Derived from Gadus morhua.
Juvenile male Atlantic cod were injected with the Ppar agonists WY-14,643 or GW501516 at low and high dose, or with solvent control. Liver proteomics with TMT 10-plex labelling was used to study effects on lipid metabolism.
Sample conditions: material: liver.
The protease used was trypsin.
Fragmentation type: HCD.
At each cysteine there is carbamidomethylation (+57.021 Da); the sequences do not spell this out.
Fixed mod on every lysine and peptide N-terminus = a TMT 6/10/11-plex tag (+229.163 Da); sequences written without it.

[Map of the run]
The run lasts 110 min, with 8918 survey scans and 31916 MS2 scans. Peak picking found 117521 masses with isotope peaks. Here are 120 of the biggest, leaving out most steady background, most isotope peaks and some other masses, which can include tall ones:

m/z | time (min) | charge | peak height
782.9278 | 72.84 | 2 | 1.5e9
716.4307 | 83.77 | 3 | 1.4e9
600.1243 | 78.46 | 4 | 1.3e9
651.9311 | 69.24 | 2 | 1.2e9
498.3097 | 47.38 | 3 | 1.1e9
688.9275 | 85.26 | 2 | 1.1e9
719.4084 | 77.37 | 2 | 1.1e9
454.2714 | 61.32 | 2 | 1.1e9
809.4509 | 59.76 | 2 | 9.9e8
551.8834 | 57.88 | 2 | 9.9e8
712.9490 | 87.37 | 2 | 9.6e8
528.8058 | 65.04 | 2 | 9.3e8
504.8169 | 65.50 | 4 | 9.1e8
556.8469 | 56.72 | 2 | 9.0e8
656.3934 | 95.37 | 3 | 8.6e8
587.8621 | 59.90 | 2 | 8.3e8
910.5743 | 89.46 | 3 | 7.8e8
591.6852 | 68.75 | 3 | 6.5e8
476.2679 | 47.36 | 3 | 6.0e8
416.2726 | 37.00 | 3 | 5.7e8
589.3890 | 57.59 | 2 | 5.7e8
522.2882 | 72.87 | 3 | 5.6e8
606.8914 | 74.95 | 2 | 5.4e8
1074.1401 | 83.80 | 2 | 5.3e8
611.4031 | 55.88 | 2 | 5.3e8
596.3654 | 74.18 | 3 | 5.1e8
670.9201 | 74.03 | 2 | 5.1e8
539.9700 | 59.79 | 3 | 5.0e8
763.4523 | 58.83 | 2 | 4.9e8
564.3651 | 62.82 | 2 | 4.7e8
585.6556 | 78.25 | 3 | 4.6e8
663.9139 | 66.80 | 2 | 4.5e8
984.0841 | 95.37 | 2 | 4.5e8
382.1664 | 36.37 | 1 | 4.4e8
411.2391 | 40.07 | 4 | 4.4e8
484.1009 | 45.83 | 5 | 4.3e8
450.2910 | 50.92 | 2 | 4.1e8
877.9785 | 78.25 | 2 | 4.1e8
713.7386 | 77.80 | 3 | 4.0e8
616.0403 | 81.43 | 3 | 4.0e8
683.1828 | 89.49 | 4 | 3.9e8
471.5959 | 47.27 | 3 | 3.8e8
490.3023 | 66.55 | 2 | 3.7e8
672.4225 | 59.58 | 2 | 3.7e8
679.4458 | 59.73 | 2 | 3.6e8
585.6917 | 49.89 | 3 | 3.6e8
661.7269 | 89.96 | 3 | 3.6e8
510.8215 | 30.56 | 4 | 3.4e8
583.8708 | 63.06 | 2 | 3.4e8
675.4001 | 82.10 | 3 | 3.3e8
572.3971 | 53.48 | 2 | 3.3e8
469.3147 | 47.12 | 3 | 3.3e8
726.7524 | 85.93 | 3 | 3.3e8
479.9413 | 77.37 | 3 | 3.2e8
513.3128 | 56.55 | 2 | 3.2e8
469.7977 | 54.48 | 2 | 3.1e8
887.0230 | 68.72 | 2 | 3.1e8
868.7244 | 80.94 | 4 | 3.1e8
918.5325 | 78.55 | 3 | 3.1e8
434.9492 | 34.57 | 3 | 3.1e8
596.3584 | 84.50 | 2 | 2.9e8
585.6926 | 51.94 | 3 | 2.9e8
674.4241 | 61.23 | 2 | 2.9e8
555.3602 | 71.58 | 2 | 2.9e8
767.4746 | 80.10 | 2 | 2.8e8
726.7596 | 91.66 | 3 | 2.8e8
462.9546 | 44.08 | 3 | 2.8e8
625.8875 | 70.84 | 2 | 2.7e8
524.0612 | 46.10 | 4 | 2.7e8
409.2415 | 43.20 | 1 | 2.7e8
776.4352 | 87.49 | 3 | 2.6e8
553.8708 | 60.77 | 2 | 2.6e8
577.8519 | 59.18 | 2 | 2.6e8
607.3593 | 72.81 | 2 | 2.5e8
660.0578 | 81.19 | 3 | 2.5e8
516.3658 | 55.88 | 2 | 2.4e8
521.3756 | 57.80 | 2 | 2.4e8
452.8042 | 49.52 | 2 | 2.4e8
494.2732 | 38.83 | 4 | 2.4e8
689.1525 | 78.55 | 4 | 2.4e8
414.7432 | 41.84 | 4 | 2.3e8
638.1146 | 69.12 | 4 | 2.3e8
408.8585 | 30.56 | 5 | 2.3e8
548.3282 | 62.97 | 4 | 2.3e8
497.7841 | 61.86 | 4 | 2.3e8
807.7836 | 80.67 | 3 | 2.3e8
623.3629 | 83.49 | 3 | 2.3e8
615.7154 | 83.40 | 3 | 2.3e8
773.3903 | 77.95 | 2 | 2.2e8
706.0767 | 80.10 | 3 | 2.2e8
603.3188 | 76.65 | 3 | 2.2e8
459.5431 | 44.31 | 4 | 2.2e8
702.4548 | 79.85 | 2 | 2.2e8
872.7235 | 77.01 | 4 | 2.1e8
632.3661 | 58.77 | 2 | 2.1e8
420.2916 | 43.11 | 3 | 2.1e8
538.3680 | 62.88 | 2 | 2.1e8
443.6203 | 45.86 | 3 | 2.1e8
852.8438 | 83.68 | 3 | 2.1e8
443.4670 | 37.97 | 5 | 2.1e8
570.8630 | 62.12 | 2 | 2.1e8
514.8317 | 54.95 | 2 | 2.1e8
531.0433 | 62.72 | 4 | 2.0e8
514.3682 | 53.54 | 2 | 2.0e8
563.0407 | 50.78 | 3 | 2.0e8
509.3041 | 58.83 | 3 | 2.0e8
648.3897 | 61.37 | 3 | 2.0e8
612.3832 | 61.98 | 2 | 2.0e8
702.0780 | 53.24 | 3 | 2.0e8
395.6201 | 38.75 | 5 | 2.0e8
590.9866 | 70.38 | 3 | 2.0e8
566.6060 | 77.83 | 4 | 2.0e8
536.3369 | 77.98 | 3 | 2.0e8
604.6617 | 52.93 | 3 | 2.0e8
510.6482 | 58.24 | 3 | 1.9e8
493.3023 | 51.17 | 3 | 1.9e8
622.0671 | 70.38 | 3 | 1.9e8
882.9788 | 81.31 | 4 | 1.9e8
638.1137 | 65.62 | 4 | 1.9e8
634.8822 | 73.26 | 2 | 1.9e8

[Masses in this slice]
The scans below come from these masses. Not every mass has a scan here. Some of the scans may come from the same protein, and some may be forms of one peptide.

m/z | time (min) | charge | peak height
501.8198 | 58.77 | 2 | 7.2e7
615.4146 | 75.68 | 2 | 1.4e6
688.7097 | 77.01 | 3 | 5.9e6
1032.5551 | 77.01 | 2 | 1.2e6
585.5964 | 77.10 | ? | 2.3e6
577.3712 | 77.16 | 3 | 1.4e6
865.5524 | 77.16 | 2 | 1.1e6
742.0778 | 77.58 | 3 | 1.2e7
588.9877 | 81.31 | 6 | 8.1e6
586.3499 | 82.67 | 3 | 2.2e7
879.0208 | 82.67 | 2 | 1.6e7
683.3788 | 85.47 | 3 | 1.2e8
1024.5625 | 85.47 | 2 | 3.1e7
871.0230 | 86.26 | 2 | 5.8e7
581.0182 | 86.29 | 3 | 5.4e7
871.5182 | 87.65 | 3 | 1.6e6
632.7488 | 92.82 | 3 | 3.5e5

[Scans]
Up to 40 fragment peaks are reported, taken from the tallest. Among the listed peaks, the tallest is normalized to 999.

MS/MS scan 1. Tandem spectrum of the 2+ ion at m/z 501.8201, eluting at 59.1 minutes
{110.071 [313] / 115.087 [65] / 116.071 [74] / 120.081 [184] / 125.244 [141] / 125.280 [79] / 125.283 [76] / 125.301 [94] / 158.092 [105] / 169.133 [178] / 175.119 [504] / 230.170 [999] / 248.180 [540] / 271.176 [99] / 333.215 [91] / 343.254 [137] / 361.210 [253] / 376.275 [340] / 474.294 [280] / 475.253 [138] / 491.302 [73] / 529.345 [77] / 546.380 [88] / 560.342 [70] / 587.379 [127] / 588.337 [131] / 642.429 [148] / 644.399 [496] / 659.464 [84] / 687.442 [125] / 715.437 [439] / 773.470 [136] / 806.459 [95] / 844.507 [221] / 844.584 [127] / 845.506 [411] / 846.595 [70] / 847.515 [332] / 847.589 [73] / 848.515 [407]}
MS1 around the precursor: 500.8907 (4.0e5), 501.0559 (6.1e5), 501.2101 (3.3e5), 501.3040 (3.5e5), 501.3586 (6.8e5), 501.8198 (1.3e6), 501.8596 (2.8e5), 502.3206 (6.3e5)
Peak identities:
m/z 175.119: y1
m/z 529.345: y5
m/z 642.429: y6
m/z 361.210: b1
m/z 474.294: b2
m/z 587.379: b3
m/z 644.399: b4
m/z 715.437: b5
m/z 158.092: y1-NH3
m/z 271.176: y2-NH3
m/z 333.215: a1
m/z 687.442: a5
m/z 230.170: whole tag
Candidates:
- MLIGALR | confident, 99%

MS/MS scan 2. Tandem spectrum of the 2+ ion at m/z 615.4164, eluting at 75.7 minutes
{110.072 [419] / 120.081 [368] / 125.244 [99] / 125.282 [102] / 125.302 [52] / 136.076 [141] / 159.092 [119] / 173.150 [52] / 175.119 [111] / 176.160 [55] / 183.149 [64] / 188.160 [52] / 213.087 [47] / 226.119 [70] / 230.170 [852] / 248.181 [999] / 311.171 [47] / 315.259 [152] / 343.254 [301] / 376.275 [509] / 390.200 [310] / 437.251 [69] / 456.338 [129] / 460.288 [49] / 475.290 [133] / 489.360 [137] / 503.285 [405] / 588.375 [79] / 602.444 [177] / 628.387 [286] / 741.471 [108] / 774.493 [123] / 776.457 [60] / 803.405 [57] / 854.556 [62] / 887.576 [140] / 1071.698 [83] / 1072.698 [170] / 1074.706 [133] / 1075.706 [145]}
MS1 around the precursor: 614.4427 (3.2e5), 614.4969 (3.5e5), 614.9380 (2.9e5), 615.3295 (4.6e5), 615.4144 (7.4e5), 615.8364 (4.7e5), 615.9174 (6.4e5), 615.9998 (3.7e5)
Peak identities:
m/z 376.275: y1
m/z 489.360: y2
m/z 602.444: y3
m/z 774.493: y5
m/z 887.576: y6
m/z 343.254: b1
m/z 456.338: b2
m/z 628.387: b4
m/z 741.471: b5
m/z 854.556: b6
m/z 315.259: a1
m/z 230.170: whole tag
Candidates:
- LLGDLIK | confident, 98%

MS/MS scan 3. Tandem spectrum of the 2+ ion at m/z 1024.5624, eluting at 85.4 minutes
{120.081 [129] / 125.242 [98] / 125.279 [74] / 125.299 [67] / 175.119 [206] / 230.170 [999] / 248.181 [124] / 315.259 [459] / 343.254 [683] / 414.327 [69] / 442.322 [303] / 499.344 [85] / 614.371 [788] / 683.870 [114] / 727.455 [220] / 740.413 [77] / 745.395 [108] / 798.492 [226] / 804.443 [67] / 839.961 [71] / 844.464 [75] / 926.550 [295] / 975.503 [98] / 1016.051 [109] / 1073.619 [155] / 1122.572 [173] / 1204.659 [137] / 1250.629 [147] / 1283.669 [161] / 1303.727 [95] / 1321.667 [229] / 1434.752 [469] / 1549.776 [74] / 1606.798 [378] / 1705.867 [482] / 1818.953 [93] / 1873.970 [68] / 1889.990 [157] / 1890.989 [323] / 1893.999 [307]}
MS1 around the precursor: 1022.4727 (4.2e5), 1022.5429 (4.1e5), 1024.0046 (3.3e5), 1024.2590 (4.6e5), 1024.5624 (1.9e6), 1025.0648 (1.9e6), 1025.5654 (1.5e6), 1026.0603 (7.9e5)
Peak identities:
m/z 175.119: y1
m/z 745.395: y6
m/z 844.464: y7
m/z 975.503: y8
m/z 1122.572: y9
m/z 1250.629: y10
m/z 1321.667: y11
m/z 1434.752: y12
m/z 1549.776: y13
m/z 1606.798: y14
m/z 1705.867: y15
m/z 343.254: b1
m/z 442.322: b2
m/z 499.344: b3
m/z 614.371: b4
m/z 727.455: b5
m/z 798.492: b6
m/z 926.550: b7
m/z 1073.619: b8
m/z 1204.659: b9
m/z 1303.727: b10
m/z 315.259: a1
m/z 414.327: a2
m/z 1016.051: p-NH3²⁺
m/z 120.081: imm F
m/z 230.170: whole tag
Candidates:
- IVGDLAQFMVQNNLTR | confident, 99%

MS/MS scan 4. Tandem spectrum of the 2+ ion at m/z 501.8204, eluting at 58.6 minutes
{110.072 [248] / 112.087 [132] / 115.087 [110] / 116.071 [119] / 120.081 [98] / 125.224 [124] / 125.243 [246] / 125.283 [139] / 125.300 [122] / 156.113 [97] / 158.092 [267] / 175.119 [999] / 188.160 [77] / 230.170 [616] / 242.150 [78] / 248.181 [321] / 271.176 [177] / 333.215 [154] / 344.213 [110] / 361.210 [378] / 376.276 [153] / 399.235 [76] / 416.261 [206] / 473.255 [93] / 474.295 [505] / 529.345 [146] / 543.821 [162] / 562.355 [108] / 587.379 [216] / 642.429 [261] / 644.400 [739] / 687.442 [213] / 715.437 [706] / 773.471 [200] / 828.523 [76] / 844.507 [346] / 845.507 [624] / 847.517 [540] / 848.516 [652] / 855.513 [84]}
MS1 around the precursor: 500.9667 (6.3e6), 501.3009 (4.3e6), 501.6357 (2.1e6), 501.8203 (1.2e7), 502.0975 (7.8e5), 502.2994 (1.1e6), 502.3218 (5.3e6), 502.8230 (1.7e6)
Same precursor as scan 1. Recurring here: scan 1's b1, b2, b3, b4, b5, y1, y5 and y6.
Peak identities:
m/z 175.119: y1
m/z 416.261: y4
m/z 529.345: y5
m/z 642.429: y6
m/z 361.210: b1
m/z 474.295: b2
m/z 587.379: b3
m/z 644.400: b4
m/z 715.437: b5
m/z 828.523: b6
m/z 158.092: y1-NH3
m/z 271.176: y2-NH3
m/z 399.235: y4-NH3
m/z 333.215: a1
m/z 687.442: a5
m/z 242.150: int. IGA
m/z 112.087: imm R-NH3
m/z 230.170: whole tag
Candidates:
- MLIGALR | confident, 99%

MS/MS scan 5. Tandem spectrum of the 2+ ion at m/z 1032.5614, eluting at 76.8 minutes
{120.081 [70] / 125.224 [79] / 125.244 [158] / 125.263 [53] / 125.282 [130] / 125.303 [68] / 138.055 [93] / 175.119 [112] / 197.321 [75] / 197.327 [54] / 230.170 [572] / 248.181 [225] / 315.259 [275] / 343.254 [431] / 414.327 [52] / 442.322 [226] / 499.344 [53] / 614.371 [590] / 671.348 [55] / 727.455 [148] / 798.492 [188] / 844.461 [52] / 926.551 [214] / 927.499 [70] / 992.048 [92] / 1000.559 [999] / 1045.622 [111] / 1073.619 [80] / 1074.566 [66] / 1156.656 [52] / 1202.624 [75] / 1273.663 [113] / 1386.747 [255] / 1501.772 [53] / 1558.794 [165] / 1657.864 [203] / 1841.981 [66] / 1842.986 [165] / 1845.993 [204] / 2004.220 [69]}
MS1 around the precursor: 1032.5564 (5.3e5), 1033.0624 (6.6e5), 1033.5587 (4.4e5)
Compared with scan 3, the neutral mass is about 16.00 Da heavier. Shared peaks include scan 3's b3, b4, b5, b6, b7, b8, y1 and y7.
Peak identities:
m/z 175.119: y1
m/z 844.461: y7
m/z 343.254: b1
m/z 442.322: b2
m/z 499.344: b3
m/z 614.371: b4
m/z 727.455: b5
m/z 798.492: b6
m/z 926.551: b7
m/z 1073.619: b8
m/z 927.499: y8-CH4SO
m/z 1074.566: y9-CH4SO
m/z 1202.624: y10-CH4SO
m/z 1273.663: y11-CH4SO
m/z 1386.747: y12-CH4SO
m/z 1501.772: y13-CH4SO
m/z 1558.794: y14-CH4SO
m/z 1156.656: b9-CH4SO
m/z 1657.864: b13-H2O
m/z 315.259: a1
m/z 414.327: a2
m/z 1045.622: a8
m/z 1000.559: p-CH4SO²⁺
m/z 120.081: imm F
m/z 230.170: whole tag
Candidates:
- IVGDLAQFM[Oxidation]VQNNLTR | confident, 99%

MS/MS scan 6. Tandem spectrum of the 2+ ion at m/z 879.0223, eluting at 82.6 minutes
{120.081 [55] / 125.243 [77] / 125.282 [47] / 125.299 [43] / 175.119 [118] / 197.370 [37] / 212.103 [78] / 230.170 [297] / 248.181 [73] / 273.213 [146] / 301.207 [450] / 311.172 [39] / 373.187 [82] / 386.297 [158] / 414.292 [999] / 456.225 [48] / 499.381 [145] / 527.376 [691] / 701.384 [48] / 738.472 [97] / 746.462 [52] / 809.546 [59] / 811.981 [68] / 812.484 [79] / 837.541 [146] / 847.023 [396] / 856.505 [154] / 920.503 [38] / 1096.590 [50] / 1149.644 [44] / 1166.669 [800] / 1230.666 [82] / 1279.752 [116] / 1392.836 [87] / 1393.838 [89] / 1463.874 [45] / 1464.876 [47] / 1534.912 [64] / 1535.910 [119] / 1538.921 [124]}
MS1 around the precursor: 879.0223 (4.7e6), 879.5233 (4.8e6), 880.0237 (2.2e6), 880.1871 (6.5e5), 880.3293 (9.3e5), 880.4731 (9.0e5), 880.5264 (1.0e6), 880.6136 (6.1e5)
Peak identities:
m/z 175.119: y1
m/z 920.503: y7
m/z 1230.666: y10
m/z 301.207: b1
m/z 414.292: b2
m/z 527.376: b3
m/z 738.472: b5
m/z 837.541: b6
m/z 856.505: y7-CH4SO
m/z 1166.669: y10-CH4SO
m/z 1279.752: y11-CH4SO
m/z 1392.836: y12-CH4SO
m/z 273.213: a1
m/z 386.297: a2
m/z 499.381: a3
m/z 809.546: a6
m/z 847.023: p-CH4SO²⁺
m/z 212.103: int. PN
m/z 311.172: int. PNV
m/z 373.187: int. PFQ
m/z 120.081: imm F
m/z 230.170: whole tag
m/z 1393.838: y12-CH4SO+i
Candidates:
- ALIPNVPFQM[Oxidation]LLR | confident, 99%

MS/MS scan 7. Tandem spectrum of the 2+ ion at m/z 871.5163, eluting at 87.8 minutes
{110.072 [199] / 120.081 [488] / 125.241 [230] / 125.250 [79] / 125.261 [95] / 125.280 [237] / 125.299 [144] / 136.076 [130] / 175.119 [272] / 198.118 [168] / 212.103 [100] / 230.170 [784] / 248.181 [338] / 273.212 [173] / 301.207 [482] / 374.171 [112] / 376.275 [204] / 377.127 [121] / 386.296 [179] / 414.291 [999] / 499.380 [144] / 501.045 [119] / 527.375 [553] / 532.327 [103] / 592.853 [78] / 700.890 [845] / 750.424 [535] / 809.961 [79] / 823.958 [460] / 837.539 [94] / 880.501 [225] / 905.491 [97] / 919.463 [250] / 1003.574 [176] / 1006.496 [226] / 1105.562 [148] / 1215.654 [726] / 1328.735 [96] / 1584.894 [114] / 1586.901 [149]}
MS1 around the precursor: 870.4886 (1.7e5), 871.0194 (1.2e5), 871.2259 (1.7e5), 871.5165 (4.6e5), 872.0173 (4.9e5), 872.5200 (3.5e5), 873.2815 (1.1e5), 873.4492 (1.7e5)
Against scan 6, the neutral mass is about 15.01 Da lighter. Shared peaks include that scan's b1, b2, b3, b6 and y1. Moved by the same mass: that scan's y7 to 905.491, y10 to 1215.654.
Peak identities:
m/z 175.119: y1
m/z 532.327: y4
m/z 905.491: y7
m/z 1215.654: y10
m/z 1328.735: y11
m/z 301.207: b1
m/z 414.291: b2
m/z 527.375: b3
m/z 837.539: b6
m/z 273.212: a1
m/z 386.296: a2
m/z 499.380: a3
m/z 212.103: int. PN
m/z 374.171: int. PFQ[Deamidated]
m/z 120.081: imm F
m/z 230.170: whole tag
Candidates:
- ALIPNVPFQ[Deamidated]MLLR | probable, 90%

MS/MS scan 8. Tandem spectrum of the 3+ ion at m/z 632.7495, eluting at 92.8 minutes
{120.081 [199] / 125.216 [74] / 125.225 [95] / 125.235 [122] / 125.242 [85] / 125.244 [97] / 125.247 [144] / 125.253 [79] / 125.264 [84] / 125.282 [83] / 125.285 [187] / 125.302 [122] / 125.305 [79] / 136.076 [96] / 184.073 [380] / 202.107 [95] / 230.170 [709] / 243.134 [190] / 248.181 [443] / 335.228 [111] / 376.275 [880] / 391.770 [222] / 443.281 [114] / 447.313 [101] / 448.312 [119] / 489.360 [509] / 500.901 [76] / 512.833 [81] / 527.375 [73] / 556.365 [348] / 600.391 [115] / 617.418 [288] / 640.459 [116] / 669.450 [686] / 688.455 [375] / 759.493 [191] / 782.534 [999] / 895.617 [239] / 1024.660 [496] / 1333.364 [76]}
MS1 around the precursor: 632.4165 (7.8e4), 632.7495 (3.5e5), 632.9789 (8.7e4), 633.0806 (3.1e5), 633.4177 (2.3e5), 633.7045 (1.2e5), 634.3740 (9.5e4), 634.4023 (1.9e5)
Peak identities:
m/z 376.275: y1
m/z 489.360: y2
m/z 617.418: y3
m/z 688.455: y4
m/z 759.493: y5
m/z 443.281: b2
m/z 556.365: b3
m/z 669.450: b4
m/z 782.534: b5
m/z 895.617: b6
m/z 1024.660: b7
m/z 600.391: y3-NH3
m/z 243.134: int. LE
m/z 230.170: whole tag
Candidates:
- VNILLLELAAQIK | confident, 99%

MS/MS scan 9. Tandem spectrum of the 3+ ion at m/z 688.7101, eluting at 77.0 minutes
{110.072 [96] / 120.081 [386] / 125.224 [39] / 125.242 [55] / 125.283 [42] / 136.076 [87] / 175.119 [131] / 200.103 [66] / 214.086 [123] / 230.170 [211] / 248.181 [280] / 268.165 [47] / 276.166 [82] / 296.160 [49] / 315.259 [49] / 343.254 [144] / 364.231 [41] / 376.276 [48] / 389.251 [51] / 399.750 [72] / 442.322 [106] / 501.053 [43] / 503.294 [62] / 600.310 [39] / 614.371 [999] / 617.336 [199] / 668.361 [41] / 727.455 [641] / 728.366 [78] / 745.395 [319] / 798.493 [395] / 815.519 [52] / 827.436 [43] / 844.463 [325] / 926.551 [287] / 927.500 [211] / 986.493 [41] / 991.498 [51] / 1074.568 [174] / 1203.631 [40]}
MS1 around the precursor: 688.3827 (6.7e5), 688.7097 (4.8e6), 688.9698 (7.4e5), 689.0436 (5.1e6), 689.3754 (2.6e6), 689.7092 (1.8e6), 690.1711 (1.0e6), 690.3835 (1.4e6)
The same neutral mass as scan 5, at another charge and at about the same time. The peaks in common include that scan's b1, b2, b4, b5, b6, b7, y1 and y7.
Peak identities:
m/z 175.119: y1
m/z 276.166: y2
m/z 389.251: y3
m/z 503.294: y4
m/z 617.336: y5
m/z 745.395: y6
m/z 844.463: y7
m/z 991.498: y8
m/z 343.254: b1
m/z 442.322: b2
m/z 614.371: b4
m/z 727.455: b5
m/z 798.493: b6
m/z 926.551: b7
m/z 600.310: y5-NH3
m/z 728.366: y6-NH3
m/z 827.436: y7-NH3
m/z 927.500: y8-CH4SO
m/z 1074.568: y9-CH4SO
m/z 1203.631: b9-NH3
m/z 315.259: a1
m/z 200.103: int. AQ
m/z 120.081: imm F
m/z 230.170: whole tag
Candidates:
- IVGDLAQFM[Oxidation]VQNNLTR | confident, 99%

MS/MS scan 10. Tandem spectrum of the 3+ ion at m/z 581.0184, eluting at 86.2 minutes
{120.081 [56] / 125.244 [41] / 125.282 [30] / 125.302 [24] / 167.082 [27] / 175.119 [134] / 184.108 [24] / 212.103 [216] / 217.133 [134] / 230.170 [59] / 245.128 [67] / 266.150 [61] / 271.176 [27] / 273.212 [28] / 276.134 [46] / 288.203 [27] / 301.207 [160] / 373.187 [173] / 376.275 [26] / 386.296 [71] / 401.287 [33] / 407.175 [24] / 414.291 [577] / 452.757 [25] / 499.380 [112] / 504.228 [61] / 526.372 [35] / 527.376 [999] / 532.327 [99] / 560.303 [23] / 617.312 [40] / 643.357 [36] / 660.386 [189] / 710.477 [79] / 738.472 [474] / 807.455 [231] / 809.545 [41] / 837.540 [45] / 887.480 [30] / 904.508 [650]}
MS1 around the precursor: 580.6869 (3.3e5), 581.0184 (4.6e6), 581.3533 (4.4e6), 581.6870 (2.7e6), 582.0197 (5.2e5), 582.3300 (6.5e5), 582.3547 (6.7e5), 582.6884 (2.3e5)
Compared with scan 7, the neutral mass is about 0.98 Da lighter. The peaks in common include scan 7's b1, b2, b3, b6, y1 and y4. Moved by the same mass: scan 7's y7 to 904.508.
Peak identities:
m/z 175.119: y1
m/z 288.203: y2
m/z 401.287: y3
m/z 532.327: y4
m/z 660.386: y5
m/z 807.455: y6
m/z 904.508: y7
m/z 452.757: y7²⁺
m/z 301.207: b1
m/z 414.291: b2
m/z 527.376: b3
m/z 738.472: b5
m/z 837.540: b6
m/z 271.176: y2-NH3
m/z 643.357: y5-NH3
m/z 887.480: y7-NH3
m/z 273.212: a1
m/z 386.296: a2
m/z 499.380: a3
m/z 710.477: a5
m/z 809.545: a6
m/z 184.108: int. PN-CO
m/z 212.103: int. PN
m/z 217.133: int. PF-CO
m/z 245.128: int. PF
m/z 276.134: int. FQ
m/z 373.187: int. PFQ
m/z 407.175: int. FQM
m/z 504.228: int. PFQM
m/z 617.312: int. PFQML
m/z 120.081: imm F
m/z 230.170: whole tag
Candidates:
- ALIPNVPFQMLLR | confident, 99%

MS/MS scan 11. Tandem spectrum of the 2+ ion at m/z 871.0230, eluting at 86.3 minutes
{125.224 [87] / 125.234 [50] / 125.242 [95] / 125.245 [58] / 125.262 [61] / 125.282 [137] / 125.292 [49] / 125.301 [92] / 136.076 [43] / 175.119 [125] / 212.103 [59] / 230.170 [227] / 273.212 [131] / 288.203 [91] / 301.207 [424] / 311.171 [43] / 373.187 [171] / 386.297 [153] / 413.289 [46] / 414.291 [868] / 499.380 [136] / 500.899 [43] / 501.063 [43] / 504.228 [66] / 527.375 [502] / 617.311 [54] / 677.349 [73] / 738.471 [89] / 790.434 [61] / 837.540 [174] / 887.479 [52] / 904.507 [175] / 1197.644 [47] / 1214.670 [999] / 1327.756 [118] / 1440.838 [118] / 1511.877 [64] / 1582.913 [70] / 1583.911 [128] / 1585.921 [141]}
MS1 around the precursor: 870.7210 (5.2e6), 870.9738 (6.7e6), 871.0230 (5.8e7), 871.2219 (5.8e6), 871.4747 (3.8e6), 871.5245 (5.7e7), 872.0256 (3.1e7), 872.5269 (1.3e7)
The same neutral mass as scan 10, at another charge and at about the same time. Recurring here: that scan's b1, b2, b3, b5, b6, y1, y2 and y7.
Peak identities:
m/z 175.119: y1
m/z 288.203: y2
m/z 904.507: y7
m/z 1214.670: y10
m/z 1327.756: y11
m/z 1440.838: y12
m/z 301.207: b1
m/z 414.291: b2
m/z 527.375: b3
m/z 738.471: b5
m/z 837.540: b6
m/z 790.434: y6-NH3
m/z 887.479: y7-NH3
m/z 1197.644: y10-NH3
m/z 273.212: a1
m/z 386.297: a2
m/z 499.380: a3
m/z 212.103: int. PN
m/z 311.171: int. PNV
m/z 373.187: int. PFQ
m/z 504.228: int. PFQM
m/z 617.311: int. PFQML
m/z 230.170: whole tag
Candidates:
- ALIPNVPFQMLLR | confident, 99%

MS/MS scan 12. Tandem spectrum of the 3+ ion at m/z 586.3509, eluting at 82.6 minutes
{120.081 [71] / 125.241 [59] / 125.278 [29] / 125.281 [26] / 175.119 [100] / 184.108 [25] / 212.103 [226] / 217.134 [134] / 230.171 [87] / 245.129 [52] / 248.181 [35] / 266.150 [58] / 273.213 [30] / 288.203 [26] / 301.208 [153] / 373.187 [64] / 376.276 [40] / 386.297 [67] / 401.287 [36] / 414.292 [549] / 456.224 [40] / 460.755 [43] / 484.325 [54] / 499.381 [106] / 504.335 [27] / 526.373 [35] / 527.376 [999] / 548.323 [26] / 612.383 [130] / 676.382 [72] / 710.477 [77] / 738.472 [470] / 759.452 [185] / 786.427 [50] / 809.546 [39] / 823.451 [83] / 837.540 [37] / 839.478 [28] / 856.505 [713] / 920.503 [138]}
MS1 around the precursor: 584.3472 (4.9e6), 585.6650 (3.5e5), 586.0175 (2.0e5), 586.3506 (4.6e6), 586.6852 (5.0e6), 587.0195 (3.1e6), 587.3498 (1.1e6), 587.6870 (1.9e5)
Same neutral mass as scan 6, at another charge and at about the same time. Shared peaks include scan 6's b1, b2, b3, b5, b6, y1 and y7.
Peak identities:
m/z 175.119: y1
m/z 288.203: y2
m/z 401.287: y3
m/z 548.323: y4
m/z 676.382: y5
m/z 823.451: y6
m/z 920.503: y7
m/z 460.755: y7²⁺
m/z 301.208: b1
m/z 414.292: b2
m/z 527.376: b3
m/z 738.472: b5
m/z 837.540: b6
m/z 484.325: y4-CH4SO
m/z 266.150: y4-NH3²⁺
m/z 612.383: y5-CH4SO
m/z 759.452: y6-CH4SO
m/z 856.505: y7-CH4SO
m/z 273.213: a1
m/z 386.297: a2
m/z 499.381: a3
m/z 710.477: a5
m/z 809.546: a6
m/z 184.108: int. PN-CO
m/z 212.103: int. PN
m/z 217.134: int. PF-CO
m/z 245.129: int. PF
m/z 373.187: int. PFQ
m/z 120.081: imm F
m/z 230.171: whole tag
Candidates:
- ALIPNVPFQM[Oxidation]LLR | confident, 99%

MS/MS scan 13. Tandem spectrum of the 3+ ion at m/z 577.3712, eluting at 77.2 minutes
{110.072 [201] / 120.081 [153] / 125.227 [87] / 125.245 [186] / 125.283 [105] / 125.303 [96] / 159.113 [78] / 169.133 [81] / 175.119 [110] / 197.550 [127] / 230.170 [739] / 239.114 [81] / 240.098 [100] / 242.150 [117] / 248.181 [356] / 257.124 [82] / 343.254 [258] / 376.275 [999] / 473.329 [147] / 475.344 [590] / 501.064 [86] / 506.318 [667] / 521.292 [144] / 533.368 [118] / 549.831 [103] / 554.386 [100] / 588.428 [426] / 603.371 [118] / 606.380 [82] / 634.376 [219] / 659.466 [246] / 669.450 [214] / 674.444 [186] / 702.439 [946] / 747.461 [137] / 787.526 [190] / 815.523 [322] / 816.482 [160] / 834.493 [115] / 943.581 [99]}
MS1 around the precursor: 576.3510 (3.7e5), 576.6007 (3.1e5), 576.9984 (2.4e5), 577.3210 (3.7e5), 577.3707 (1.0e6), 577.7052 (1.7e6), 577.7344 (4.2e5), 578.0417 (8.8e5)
Peak identities:
m/z 376.275: y1
m/z 475.344: y2
m/z 588.428: y3
m/z 659.466: y4
m/z 787.526: y5
m/z 343.254: b1
m/z 506.318: b2
m/z 603.371: b3
m/z 702.439: b4
m/z 815.523: b5
m/z 943.581: b6
m/z 674.444: a4
m/z 242.150: int. IQ
m/z 257.124: int. QQ
m/z 230.170: whole tag
Candidates:
- LYPVIQQALVK | confident, 99%

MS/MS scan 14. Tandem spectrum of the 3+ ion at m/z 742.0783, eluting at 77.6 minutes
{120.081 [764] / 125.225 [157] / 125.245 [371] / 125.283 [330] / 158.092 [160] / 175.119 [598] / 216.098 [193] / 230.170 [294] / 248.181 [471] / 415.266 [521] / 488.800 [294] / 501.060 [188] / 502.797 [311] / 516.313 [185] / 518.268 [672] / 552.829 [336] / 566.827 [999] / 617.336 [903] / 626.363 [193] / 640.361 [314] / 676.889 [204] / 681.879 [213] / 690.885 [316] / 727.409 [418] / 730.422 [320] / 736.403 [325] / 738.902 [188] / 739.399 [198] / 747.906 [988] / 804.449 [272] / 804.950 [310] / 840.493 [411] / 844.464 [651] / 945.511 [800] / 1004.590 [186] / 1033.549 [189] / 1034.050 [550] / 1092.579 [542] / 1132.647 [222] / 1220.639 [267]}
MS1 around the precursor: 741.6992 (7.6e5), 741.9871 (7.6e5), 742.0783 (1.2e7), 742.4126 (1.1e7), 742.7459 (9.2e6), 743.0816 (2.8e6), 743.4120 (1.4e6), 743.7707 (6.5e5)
Peak identities:
m/z 175.119: y1
m/z 518.268: y5
m/z 617.336: y6
m/z 730.422: y7
m/z 844.464: y8
m/z 945.511: y9
m/z 1092.579: y10
m/z 1220.639: y11
m/z 1004.590: b6
m/z 502.797: b6²⁺
m/z 1132.647: b7
m/z 566.827: b7²⁺
m/z 640.361: b8²⁺
m/z 690.885: b9²⁺
m/z 747.906: b10²⁺
m/z 804.449: b11²⁺
m/z 158.092: y1-NH3
m/z 516.313: b2-NH3
m/z 727.409: b4-NH3
m/z 840.493: b5-NH3
m/z 681.879: b9-H2O²⁺
m/z 738.902: b10-H2O²⁺
m/z 739.399: b10-NH3²⁺
m/z 736.403: p-NH3³⁺
m/z 216.098: int. TN
m/z 120.081: imm F
m/z 230.170: whole tag
m/z 804.950: b11²⁺+i
Candidates:
- FRPNIFQFTNIVSNAAR | confident, 99%

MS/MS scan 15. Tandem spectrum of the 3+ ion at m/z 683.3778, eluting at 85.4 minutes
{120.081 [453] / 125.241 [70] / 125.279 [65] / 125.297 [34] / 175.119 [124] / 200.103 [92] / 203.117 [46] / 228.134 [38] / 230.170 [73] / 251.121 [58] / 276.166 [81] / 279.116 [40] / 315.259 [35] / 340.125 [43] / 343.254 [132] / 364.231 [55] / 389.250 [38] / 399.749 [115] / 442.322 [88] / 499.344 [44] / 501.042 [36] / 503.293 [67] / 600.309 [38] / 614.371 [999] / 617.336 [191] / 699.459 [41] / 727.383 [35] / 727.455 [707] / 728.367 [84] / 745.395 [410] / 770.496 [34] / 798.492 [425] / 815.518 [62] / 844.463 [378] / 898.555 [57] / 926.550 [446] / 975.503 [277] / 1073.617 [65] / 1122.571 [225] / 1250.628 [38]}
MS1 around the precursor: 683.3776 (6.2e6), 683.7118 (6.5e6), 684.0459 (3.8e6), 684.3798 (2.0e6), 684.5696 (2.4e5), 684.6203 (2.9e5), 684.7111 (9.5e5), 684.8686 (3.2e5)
The same neutral mass as scan 3, at another charge and at about the same time. The peaks in common include scan 3's b7, b8, y1, y6, y7, y8, y9 and y10.
Peak identities:
m/z 175.119: y1
m/z 276.166: y2
m/z 389.250: y3
m/z 503.293: y4
m/z 617.336: y5
m/z 745.395: y6
m/z 844.463: y7
m/z 975.503: y8
m/z 1122.571: y9
m/z 1250.628: y10
m/z 343.254: b1
m/z 442.322: b2
m/z 499.344: b3
m/z 614.371: b4
m/z 727.455: b5
m/z 798.492: b6
m/z 926.550: b7
m/z 1073.617: b8
m/z 600.309: y5-NH3
m/z 727.383: y6-H2O
m/z 728.367: y6-NH3
m/z 315.259: a1
m/z 699.459: a5
m/z 770.496: a6
m/z 898.555: a7
m/z 200.103: int. AQ
m/z 228.134: int. VQ
m/z 251.121: int. FM-CO
m/z 279.116: int. FM
m/z 120.081: imm F
m/z 230.170: whole tag
Candidates:
- IVGDLAQFMVQNNLTR | confident, 99%

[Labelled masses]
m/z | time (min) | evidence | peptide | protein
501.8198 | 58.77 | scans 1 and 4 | MLIGALR | Pyruvate carboxylase (A0A8C5FNX4)
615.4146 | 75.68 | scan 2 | LLGDLIK | Pyruvate carboxylase (A0A8C5FNX4)
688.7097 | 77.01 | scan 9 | IVGDLAQFM[Oxidation]VQNNLTR | Pyruvate carboxylase (A0A8C5FNX4)
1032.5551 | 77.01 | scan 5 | IVGDLAQFM[Oxidation]VQNNLTR | Pyruvate carboxylase (A0A8C5FNX4)
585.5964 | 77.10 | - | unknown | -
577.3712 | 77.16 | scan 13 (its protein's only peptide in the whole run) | LYPVIQQALVK | exosc6 (rests on one peptide)
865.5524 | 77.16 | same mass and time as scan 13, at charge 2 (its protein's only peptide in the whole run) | LYPVIQQALVK | exosc6 (rests on one peptide)
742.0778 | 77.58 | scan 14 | FRPNIFQFTNIVSNAAR | isoc2
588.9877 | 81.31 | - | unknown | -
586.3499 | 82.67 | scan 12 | ALIPNVPFQM[Oxidation]LLR | Pyruvate carboxylase (A0A8C5FNX4)
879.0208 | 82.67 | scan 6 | ALIPNVPFQM[Oxidation]LLR | Pyruvate carboxylase (A0A8C5FNX4)
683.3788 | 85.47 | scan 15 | IVGDLAQFMVQNNLTR | Pyruvate carboxylase (A0A8C5FNX4)
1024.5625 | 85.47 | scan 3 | IVGDLAQFMVQNNLTR | Pyruvate carboxylase (A0A8C5FNX4)
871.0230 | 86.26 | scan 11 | ALIPNVPFQMLLR | Pyruvate carboxylase (A0A8C5FNX4)
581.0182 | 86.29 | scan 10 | ALIPNVPFQMLLR | Pyruvate carboxylase (A0A8C5FNX4)
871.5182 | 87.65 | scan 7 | ALIPNVPFQ[Deamidated]MLLR | Pyruvate carboxylase (A0A8C5FNX4)
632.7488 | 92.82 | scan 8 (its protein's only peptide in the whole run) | VNILLLELAAQIK | Tripartite motif-containing protein 16-like (A0A8C5AII2) (rests on one peptide)

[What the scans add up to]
- Scans 1, 2, 3, 4, 5, 6, 7, 9, 10, 11, 12 and 15: 4 peptides of Pyruvate carboxylase (pc, A0A8C5FNX4). These scans cover residues 677-689, 799-805, 945-951 and 958-973 of its 1225 residues.